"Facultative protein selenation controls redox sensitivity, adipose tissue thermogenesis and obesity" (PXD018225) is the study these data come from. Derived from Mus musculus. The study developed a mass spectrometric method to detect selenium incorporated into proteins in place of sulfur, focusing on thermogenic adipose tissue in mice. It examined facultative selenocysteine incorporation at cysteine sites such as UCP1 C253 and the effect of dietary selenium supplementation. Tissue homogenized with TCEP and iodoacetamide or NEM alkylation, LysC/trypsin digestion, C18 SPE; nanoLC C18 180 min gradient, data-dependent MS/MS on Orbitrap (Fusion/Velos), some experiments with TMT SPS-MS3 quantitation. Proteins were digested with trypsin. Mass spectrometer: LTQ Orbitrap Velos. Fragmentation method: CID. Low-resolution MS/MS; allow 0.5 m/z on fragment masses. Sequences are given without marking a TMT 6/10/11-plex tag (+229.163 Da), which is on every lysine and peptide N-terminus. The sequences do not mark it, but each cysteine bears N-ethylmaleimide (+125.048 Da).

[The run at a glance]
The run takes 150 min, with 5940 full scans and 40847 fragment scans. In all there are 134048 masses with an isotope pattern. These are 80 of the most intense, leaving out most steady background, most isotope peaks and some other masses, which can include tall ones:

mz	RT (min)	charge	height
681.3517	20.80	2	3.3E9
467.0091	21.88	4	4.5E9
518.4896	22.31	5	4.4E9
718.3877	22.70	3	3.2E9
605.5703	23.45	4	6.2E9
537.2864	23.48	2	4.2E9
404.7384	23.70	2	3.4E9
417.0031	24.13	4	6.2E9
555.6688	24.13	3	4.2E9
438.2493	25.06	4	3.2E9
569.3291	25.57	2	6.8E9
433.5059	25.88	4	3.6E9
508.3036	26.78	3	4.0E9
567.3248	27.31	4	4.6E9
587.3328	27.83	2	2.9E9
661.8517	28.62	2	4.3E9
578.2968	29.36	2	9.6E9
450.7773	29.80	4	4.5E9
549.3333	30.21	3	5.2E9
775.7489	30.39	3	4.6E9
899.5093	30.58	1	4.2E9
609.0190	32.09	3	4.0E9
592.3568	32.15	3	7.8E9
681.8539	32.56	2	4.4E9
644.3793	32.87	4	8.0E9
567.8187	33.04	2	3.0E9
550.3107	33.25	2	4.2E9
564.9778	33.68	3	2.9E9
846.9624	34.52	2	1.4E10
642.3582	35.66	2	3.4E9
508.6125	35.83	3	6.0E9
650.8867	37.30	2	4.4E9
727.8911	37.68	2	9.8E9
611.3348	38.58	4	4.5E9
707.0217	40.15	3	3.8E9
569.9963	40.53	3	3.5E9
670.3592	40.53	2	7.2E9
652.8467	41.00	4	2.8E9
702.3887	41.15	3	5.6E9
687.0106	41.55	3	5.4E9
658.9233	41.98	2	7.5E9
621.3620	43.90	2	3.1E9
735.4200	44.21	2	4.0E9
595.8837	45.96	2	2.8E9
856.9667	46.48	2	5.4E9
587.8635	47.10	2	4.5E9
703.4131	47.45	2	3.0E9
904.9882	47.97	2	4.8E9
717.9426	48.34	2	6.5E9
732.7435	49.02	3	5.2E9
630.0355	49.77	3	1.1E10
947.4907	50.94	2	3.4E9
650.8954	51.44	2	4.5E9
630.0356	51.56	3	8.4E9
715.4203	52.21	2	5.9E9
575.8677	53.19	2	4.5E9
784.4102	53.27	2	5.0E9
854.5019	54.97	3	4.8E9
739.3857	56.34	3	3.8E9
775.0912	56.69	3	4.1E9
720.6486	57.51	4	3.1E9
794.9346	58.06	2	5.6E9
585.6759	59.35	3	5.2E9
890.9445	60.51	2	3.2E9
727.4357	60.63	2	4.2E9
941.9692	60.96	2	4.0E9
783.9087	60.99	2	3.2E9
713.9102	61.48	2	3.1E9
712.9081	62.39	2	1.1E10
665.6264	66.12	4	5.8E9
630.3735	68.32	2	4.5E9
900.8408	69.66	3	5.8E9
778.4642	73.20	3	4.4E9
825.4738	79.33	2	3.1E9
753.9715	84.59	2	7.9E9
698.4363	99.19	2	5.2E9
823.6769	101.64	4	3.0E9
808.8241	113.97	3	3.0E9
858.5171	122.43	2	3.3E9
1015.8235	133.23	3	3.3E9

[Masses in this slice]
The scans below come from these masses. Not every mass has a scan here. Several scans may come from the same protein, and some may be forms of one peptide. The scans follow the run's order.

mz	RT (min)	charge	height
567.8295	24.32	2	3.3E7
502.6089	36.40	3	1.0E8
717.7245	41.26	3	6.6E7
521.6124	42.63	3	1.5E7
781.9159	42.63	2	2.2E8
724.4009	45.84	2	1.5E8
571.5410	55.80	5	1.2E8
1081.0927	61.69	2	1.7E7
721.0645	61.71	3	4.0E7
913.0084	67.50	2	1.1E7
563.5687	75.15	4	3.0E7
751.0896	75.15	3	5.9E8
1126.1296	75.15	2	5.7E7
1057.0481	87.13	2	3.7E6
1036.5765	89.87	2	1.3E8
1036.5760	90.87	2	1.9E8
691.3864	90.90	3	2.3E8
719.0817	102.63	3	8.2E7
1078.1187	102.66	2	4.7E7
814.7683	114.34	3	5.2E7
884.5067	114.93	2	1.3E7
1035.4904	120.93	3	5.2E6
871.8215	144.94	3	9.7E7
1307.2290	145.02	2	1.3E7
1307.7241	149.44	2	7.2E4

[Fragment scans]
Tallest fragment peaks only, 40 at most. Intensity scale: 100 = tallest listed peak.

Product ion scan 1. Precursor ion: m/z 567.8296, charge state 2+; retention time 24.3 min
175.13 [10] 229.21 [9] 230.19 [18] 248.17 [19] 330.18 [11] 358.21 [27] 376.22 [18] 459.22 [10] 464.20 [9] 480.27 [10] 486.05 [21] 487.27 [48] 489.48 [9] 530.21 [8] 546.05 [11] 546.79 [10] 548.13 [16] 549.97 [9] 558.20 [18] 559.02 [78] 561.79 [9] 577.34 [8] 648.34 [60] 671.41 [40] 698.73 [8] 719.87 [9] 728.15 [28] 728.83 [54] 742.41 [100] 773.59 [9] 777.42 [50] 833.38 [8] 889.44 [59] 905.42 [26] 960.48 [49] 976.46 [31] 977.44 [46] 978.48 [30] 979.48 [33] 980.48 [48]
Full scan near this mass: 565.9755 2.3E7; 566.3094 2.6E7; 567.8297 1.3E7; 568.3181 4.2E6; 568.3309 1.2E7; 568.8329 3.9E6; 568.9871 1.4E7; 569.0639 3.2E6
First choice: QEALAFAR
Confidence: confident
Other possibilities: n/a
Ions assigned: 742.41 (b5), 559.02 (precursor-H2O++), 648.34 (y6), 889.44 (b6), 777.42 (y7), 960.48 (b7), 487.27 (b2), 671.41 (b4), 358.21 (b1), 558.20 (b3), 376.22 (y3-NH3), 330.18 (a1), 175.13 (y1), 459.22 (a2), 464.20 (y4), 530.21 (a3), 577.34 (y5)

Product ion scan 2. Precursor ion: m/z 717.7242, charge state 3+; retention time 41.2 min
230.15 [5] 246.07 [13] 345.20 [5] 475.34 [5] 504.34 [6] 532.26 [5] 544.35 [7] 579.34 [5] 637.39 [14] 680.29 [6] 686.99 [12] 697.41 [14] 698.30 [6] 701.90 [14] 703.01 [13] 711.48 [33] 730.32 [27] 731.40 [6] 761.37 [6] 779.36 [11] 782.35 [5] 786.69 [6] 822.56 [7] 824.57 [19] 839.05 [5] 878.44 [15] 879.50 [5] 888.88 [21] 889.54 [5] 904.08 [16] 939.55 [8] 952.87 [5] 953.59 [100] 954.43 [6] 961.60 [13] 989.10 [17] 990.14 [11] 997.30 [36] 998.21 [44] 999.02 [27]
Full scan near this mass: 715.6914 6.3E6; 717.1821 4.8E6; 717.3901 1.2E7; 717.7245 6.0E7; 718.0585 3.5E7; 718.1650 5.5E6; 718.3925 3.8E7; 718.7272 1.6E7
First choice: DYATVVWKPEEEAR
Confidence: confident
Other possibilities: n/a
Ions assigned: 953.59 (b12++), 711.48 (b8++), 730.32 (y6), 888.88 (b11++), 824.57 (b10++), 989.10 (b13++), 904.08 (y13++), 878.44 (b6), 637.39 (y8++), 246.07 (y2), 686.99 (y9++), 779.36 (b5), 544.35 (y7++), 822.56 (y12++), 680.29 (b4), 504.34 (y4), 761.37 (b5-H2O), 731.40 (y6 13C), 579.34 (b3), 879.50 (b6 13C), 345.20 (b1)

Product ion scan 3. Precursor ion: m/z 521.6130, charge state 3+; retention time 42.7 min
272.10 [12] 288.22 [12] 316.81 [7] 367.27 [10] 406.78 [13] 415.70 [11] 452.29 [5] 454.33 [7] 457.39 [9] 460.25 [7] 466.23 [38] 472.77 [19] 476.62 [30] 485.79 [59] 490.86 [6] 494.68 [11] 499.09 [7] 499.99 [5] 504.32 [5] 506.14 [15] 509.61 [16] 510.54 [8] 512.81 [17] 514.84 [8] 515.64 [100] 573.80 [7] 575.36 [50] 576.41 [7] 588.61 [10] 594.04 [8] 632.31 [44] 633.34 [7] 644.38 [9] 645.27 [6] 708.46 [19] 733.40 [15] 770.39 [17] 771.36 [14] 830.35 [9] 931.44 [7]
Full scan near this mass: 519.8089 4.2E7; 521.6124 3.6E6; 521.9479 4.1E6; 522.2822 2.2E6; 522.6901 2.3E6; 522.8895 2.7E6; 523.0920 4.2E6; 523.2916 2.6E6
First choice: ETPSWTGPGFVR
Confidence: fairly confident
Other possibilities: n/a
Ions assigned: 515.64 (precursor-H2O+++), 485.79 (b7-H2O++), 575.36 (y5), 632.31 (y6), 466.23 (b6++), 733.40 (y7), 288.22 (y5++), 415.70 (b5++), 494.68 (b7++ or y9-H2O++), 367.27 (y7++), 644.38 (b4), 830.35 (b5), 457.39 (b6-H2O++), 316.81 (y6++), 633.34 (y6 13C), 931.44 (b6), 576.41 (y5 13C)

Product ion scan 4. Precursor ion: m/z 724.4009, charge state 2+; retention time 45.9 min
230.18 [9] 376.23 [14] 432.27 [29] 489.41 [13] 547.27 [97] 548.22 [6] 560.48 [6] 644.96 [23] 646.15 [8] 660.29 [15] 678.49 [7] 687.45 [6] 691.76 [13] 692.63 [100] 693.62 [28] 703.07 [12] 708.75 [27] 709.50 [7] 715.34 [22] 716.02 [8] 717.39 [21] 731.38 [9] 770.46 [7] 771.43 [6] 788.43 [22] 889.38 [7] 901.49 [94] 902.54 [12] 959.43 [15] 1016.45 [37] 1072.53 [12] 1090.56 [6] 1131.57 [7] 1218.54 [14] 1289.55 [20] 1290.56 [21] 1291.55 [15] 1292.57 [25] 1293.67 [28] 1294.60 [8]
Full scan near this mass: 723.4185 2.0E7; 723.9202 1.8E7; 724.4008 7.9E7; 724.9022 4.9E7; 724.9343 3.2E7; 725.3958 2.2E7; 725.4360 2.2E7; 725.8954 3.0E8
First choice: SDDLACLK
Confidence: confident
Other possibilities: n/a
Ions assigned: 547.27 (b3), 901.49 (y5), 1016.45 (y6), 432.27 (b2), 715.34 (precursor-H2O++), 788.43 (y4), 717.39 (y3), 660.29 (b4), 959.43 (b6), 376.23 (y1), 489.41 (y2), 1072.53 (b7), 902.54 (y5 13C), 731.38 (b5), 770.46 (y4-H2O), 1131.57 (y7), 548.22 (b3 13C)

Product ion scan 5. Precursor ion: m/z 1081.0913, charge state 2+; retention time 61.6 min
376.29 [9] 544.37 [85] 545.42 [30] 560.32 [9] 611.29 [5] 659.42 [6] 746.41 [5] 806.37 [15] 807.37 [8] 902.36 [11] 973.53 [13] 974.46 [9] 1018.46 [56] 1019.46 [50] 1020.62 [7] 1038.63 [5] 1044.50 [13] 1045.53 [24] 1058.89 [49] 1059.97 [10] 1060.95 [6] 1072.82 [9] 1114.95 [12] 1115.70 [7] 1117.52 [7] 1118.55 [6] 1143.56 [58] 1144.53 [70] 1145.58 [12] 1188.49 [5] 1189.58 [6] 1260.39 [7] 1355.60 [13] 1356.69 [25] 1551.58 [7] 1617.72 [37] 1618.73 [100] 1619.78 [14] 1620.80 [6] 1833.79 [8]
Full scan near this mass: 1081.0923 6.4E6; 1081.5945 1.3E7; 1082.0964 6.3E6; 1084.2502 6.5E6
First choice: VGPQYQAAVPDFDPAK
Confidence: confident
Other possibilities: n/a
Ions assigned: 544.37 (y3), 1143.56 (b9), 1018.46 (y7), 1617.72 (b13), 545.42 (y3 13C), 806.37 (y5), 1044.50 (b8), 1355.60 (b11), 973.53 (b7), 902.36 (b6), 376.29 (y1), 974.46 (b7 13C), 1072.82 (precursor-NH3++), 807.37 (y5 13C), 1117.52 (y8), 1118.55 (y8 13C), 659.42 (y4), 1188.49 (y9), 746.41 (a5), 611.29 (b4)

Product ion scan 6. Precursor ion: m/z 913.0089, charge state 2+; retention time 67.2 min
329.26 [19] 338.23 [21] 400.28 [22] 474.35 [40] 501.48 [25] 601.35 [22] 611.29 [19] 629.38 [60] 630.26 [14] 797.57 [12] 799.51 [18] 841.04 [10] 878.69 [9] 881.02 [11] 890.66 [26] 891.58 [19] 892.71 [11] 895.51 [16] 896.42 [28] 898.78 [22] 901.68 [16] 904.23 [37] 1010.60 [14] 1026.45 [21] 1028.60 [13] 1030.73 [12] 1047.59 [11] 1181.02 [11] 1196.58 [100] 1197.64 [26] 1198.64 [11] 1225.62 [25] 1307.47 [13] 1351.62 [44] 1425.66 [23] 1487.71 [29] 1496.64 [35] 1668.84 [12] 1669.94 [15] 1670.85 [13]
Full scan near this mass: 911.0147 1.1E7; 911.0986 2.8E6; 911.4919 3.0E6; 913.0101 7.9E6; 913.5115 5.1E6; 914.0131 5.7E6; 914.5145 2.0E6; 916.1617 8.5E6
First choice: VATQPADNPLDVLSR
Confidence: confident
Other possibilities: n/a
Ions assigned: 1196.58 (y11), 629.38 (b4), 1351.62 (b11), 474.35 (y4), 904.23 (precursor-H2O++), 1496.64 (y14), 896.42 (y8-NH3), 1197.64 (y11 13C), 501.48 (b3), 1425.66 (y13), 400.28 (b2), 601.35 (a4), 1026.45 (b8), 611.29 (b4-H2O), 329.26 (b1), 799.51 (y7), 895.51 (b7-NH3 or y8-H2O), 630.26 (b4 13C), 1010.60 (y9-H2O), 1028.60 (y9), 797.57 (b6)

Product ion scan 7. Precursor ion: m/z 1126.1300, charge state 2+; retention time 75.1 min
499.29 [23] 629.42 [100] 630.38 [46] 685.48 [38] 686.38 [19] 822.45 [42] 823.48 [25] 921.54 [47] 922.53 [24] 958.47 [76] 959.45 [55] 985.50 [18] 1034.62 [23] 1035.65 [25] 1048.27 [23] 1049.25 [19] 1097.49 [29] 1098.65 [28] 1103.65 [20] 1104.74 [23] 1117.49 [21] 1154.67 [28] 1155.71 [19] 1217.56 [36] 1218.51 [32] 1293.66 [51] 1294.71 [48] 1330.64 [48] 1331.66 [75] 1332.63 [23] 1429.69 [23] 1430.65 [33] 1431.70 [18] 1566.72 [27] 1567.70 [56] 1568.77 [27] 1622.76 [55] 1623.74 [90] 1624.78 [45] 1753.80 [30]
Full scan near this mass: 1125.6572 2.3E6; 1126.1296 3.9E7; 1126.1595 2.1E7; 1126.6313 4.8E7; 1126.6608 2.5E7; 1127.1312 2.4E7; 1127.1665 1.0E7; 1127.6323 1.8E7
First choice: IQTLHVLSGDMSQLPAGVR
Confidence: fairly confident
Other possibilities: n/a
Ions assigned: 958.47 (y9), 1622.76 (b13-NH3), 959.45 (y9 13C), 1293.66 (b10), 1330.64 (y13), 1294.71 (b10 13C), 921.54 (b6), 822.45 (b5), 685.48 (b4), 1217.56 (y12), 1218.51 (y12 13C), 1566.72 (y15), 823.48 (b5 13C), 922.53 (b6 13C), 1429.69 (y14), 1104.74 (b8-NH3), 499.29 (y5), 1034.62 (b7), 1103.65 (b8-H2O), 686.38 (b4 13C)

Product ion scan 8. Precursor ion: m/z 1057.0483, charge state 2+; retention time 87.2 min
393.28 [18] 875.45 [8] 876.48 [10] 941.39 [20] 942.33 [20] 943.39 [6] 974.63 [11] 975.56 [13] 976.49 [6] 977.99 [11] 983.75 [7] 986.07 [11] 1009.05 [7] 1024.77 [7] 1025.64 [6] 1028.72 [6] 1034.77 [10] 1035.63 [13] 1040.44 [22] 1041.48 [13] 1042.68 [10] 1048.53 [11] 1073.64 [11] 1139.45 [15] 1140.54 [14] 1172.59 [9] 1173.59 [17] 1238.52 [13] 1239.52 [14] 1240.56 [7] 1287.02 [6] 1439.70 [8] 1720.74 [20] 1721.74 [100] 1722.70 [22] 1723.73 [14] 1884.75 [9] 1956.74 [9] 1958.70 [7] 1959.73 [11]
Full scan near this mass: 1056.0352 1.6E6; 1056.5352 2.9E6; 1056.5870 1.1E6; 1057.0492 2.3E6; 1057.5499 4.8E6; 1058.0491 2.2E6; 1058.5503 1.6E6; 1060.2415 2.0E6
First choice: YPANSIVVVGGCPVCR
Confidence: fairly confident
Other possibilities: n/a
Ions assigned: 1040.44 (y8), 941.39 (y7), 1720.74 (y15), 393.28 (b1), 1139.45 (y9), 1238.52 (y10), 1041.48 (y8 13C), 974.63 (b7), 1073.64 (b8), 1172.59 (b9), 875.45 (b6)

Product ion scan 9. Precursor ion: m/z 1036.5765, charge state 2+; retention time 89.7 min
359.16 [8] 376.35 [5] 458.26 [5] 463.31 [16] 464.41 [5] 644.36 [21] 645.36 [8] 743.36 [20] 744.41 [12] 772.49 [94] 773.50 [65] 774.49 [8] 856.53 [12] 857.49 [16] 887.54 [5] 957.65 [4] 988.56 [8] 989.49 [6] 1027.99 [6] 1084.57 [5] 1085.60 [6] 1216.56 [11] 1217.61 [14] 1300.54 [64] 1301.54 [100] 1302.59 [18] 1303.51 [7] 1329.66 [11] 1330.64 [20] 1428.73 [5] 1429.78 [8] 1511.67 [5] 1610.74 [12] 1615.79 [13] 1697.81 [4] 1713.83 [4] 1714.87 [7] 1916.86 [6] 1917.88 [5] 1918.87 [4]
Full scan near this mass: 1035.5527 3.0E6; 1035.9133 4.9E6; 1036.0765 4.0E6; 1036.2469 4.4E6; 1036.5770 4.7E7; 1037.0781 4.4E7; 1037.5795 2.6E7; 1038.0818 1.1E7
First choice: EVGEVLCTDPLVSK
Confidence: confident
Other possibilities: n/a
Ions assigned: 772.49 (y5), 1300.54 (b9), 644.36 (b4), 743.36 (b5), 857.49 (y13++), 463.31 (y2), 856.53 (b6), 744.41 (b5 13C), 1216.56 (y8), 1329.66 (y9), 359.16 (b1), 988.56 (y7), 645.36 (b4 13C), 989.49 (y7 13C), 887.54 (y6), 458.26 (b2), 1428.73 (y10), 376.35 (y1), 1084.57 (b7), 464.41 (y2 13C), 1713.83 (y13)

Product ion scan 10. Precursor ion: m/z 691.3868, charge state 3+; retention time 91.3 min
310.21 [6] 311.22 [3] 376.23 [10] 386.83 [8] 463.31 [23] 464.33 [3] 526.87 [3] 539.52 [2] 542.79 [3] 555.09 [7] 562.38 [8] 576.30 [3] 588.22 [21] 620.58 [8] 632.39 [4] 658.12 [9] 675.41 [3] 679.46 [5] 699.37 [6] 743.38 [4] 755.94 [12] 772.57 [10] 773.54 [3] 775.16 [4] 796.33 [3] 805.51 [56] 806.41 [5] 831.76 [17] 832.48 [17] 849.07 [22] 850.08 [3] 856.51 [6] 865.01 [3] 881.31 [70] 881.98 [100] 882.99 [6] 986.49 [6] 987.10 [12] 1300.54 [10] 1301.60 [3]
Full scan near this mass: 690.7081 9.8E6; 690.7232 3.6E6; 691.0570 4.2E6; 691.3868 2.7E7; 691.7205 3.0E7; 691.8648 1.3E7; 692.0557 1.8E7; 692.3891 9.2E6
The same neutral mass as scan 9, in a different charge state, but 2 min later. The peaks in common include scan 9's b5, b6, b9, y1, y2 and y5.
First choice: EVGEVLCTDPLVSK
Confidence: confident
Other possibilities: n/a
Ions assigned: 805.51 (b12++), 463.31 (y2), 849.07 (b13++), 755.94 (b11++), 1300.54 (b9), 772.57 (y5), 376.23 (y1), 386.83 (y5++), 562.38 (y3), 699.37 (b10++), 856.51 (b6), 743.38 (b5), 542.79 (b7++), 773.54 (y5 13C), 464.33 (y2 13C), 1301.60 (b9 13C), 675.41 (y4), 796.33 (b12-H2O++)

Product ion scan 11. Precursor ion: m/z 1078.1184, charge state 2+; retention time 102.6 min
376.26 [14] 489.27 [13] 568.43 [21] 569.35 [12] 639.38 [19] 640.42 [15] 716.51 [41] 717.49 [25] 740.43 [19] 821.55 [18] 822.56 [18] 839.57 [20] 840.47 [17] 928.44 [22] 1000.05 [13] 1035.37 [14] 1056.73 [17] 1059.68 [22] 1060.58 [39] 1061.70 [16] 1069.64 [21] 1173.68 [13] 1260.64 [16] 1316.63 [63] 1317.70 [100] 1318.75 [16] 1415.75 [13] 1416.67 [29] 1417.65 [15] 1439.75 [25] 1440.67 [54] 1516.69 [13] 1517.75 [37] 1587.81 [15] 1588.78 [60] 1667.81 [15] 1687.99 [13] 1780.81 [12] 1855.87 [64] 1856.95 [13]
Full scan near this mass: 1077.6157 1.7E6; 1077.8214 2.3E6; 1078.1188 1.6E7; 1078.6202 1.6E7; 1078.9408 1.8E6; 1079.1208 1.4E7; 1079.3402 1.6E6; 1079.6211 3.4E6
First choice: APAVATVGSICDLNLK
Confidence: confident
Other possibilities: n/a
Ions assigned: 1316.63 (y9), 716.51 (y4), 1439.75 (b12), 717.49 (y4 13C), 1059.68 (y6), 568.43 (b4), 839.57 (b7), 639.38 (b5), 740.43 (b6), 821.55 (b7-H2O), 1587.81 (y12), 376.26 (y1), 1516.69 (y11), 1415.75 (y10), 489.27 (y2)

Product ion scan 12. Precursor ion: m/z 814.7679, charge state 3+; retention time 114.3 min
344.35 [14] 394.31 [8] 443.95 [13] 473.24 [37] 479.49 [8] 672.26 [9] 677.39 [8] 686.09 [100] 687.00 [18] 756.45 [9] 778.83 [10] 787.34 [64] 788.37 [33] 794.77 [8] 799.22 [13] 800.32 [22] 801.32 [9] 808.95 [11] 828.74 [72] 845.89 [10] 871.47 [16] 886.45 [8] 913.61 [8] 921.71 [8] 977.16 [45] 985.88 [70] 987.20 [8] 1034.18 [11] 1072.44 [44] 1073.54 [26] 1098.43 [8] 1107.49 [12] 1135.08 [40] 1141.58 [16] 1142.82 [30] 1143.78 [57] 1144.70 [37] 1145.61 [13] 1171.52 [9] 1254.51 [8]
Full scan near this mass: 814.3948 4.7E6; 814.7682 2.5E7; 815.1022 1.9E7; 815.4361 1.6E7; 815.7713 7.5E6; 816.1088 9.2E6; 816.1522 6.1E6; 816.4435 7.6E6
First choice: GADQADVADVLGTALEELNRR
Confidence: fairly confident
Other possibilities: n/a
Ions assigned: 686.09 (y12++), 828.74 (y15++), 985.88 (y18++), 787.34 (b6), 1072.44 (b9), 1135.08 (b20++), 473.24 (b3), 788.37 (b6 13C), 1073.54 (b9 13C), 1141.58 (y10-NH3), 344.35 (y5++), 1034.18 (y19-H2O++), 808.95 (precursor-H2O+++), 778.83 (y14++), 1171.52 (b10), 672.26 (b5), 886.45 (b7), 394.31 (b6++), 921.71 (y17++), 479.49 (b8++)

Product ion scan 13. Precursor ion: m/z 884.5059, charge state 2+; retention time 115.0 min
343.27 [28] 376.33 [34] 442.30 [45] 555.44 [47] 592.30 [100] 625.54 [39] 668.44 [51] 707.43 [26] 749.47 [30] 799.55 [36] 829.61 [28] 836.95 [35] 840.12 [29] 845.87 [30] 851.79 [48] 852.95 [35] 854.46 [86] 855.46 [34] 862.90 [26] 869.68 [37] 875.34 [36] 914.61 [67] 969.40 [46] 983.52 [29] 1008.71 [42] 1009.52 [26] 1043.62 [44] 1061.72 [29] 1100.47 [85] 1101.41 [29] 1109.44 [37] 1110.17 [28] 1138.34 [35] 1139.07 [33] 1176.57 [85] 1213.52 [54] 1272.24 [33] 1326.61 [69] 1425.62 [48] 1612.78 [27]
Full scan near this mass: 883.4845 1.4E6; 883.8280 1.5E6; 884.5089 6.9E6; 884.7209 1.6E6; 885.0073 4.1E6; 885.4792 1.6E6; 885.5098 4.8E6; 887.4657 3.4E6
First choice: IVLLMDFDSEK
Confidence: confident
Other possibilities: n/a
Ions assigned: 592.30 (y3), 854.46 (y5), 1100.47 (y7), 1176.57 (b8), 1326.61 (y9), 914.61 (b6), 1213.52 (y8), 668.44 (b4), 1425.62 (y10), 555.44 (b3), 969.40 (y6), 442.30 (b2), 1043.62 (b7-H2O), 799.55 (b5), 875.34 (precursor-H2O++), 855.46 (y5 13C), 376.33 (y1), 1061.72 (b7), 1101.41 (y7 13C), 343.27 (b1), 707.43 (y4)

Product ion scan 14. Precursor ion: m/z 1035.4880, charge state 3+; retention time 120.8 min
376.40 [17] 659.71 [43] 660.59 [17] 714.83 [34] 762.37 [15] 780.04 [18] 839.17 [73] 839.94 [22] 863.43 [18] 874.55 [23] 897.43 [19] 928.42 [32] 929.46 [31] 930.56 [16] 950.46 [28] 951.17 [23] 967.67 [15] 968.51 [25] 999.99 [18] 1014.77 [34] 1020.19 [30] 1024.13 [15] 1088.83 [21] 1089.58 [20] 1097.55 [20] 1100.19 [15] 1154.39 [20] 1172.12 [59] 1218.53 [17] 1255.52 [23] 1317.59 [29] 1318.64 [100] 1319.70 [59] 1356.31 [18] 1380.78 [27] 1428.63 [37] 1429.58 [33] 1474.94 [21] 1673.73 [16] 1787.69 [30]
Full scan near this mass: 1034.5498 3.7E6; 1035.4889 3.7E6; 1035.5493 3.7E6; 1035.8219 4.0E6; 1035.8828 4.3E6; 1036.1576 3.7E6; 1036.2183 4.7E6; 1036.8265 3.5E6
First choice: ECLPMPSMNAPAQYCNICSAK
Confidence: fairly confident
Other possibilities: n/a
Ions assigned: 839.17 (y11++), 1172.12 (b17++), 1428.63 (b10), 714.83 (b10++), 1429.58 (b10 13C), 928.42 (b5), 1380.78 (y8), 874.55 (y12++), 1088.83 (y16++), 1154.39 (y17++), 1356.31 (b20-H2O++), 376.40 (y1), 762.37 (y4)

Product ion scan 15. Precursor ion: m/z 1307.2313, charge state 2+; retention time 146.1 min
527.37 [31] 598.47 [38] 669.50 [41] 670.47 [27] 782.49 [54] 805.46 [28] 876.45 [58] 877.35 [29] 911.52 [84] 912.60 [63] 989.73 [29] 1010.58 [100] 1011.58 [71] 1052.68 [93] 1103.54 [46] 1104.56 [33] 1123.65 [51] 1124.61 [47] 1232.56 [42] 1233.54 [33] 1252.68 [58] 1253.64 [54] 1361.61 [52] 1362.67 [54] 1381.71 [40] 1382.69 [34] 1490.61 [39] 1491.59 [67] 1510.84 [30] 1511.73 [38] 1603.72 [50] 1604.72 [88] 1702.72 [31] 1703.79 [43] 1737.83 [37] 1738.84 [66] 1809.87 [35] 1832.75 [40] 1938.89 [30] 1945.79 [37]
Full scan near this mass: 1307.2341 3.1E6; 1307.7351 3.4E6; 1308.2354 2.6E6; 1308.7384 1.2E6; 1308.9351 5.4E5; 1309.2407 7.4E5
First choice: IAIAALEVLEEENLAENADK
Confidence: confident
Other possibilities: n/a
Ions assigned: 1010.58 (b8), 911.52 (b7), 1011.58 (b8 13C), 912.60 (b7 13C), 876.45 (y6), 1252.68 (b10), 1253.64 (b10 13C), 1362.67 (y10 13C), 782.49 (b6), 1361.61 (y10), 1123.65 (b9), 1603.72 (y12), 1103.54 (y8), 1232.56 (y9), 669.50 (b5), 1381.71 (b11), 1490.61 (y11), 598.47 (b4), 1737.83 (b14), 1382.69 (b11 13C), 1233.54 (y9 13C), 1104.56 (y8 13C), 527.37 (b3), 1702.72 (y13), 1510.84 (b12), 877.35 (y6 13C), 989.73 (y7), 805.46 (y5)

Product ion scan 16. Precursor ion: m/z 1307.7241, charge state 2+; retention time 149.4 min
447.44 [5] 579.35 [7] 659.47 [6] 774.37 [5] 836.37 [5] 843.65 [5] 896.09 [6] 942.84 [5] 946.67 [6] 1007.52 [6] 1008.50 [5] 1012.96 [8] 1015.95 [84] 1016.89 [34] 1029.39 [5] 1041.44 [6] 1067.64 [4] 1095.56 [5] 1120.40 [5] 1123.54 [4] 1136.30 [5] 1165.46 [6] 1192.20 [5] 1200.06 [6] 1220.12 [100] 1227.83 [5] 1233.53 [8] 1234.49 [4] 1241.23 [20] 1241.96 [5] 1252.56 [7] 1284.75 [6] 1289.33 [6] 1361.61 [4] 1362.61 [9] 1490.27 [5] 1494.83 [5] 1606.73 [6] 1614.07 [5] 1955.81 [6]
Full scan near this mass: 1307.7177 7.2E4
First choice: SFDELGEIIQSVYEDLVAK selected as M+1
Confidence: leaning
Other possibilities: n/a
Ions assigned: 1362.61 (y10-H2O), 1233.53 (b9), 1252.56 (y9), 579.35 (b3), 1606.73 (y12), 1007.52 (b7), 659.47 (y4), 1165.46 (y8), 1120.40 (b8), 774.37 (y5), 447.44 (y2), 1361.61 (b10)

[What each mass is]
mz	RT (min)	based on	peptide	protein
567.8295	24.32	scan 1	QEALAFAR	Cercam
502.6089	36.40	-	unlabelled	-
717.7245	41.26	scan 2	DYATVVWKPEEEAR	Cercam
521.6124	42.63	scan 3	ETPSWTGPGFVR	Lamb2
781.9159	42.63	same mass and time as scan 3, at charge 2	ETPSWTGPGFVR	Lamb2
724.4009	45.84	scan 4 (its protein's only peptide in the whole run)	SDDLACLK	Sirt4 (rests on one peptide)
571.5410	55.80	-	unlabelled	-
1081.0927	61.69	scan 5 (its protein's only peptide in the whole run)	VGPQYQAAVPDFDPAK	Rcor1 (rests on one peptide)
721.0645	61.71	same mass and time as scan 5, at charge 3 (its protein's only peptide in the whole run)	VGPQYQAAVPDFDPAK	Rcor1 (rests on one peptide)
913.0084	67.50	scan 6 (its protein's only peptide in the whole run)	VATQPADNPLDVLSR	Sppl3 (rests on one peptide)
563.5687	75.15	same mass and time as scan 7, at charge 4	IQTLHVLSGDMSQLPAGVR	Pck2
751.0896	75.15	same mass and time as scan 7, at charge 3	IQTLHVLSGDMSQLPAGVR	Pck2
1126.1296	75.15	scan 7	IQTLHVLSGDMSQLPAGVR	Pck2
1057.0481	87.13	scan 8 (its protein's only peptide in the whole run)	YPANSIVVVGGCPVCR	Bri3 (rests on one peptide)
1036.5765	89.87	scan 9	EVGEVLCTDPLVSK	Aldh5a1
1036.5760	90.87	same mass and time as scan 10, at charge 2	EVGEVLCTDPLVSK	Aldh5a1
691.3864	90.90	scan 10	EVGEVLCTDPLVSK	Aldh5a1
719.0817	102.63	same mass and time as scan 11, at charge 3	APAVATVGSICDLNLK	Flnb
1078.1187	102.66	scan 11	APAVATVGSICDLNLK	Flnb
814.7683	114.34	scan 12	GADQADVADVLGTALEELNRR	Chpf
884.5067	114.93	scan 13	IVLLMDFDSEK	Vps41
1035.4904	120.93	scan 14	ECLPMPSMNAPAQYCNICSAK	Vps41
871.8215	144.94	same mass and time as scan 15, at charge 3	IAIAALEVLEEENLAENADK	Oat
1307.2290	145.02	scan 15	IAIAALEVLEEENLAENADK	Oat
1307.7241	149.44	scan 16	SFDELGEIIQSVYEDLVAK selected as M+1 (uncertain)	Acly, if the peptide is right

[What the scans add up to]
- Scans 1 and 2: 2 peptides of Inactive glycosyltransferase 25 family member 3 (Cercam, A3KGW5). These scans cover residues 87-100 and 124-131 of its 592 residues.
- Scans 13 and 14: 2 peptides of Vacuolar protein sorting-associated protein 41 homolog (Vps41, Q5KU39). These scans cover residues 555-565 and 820-840 of its 853 residues.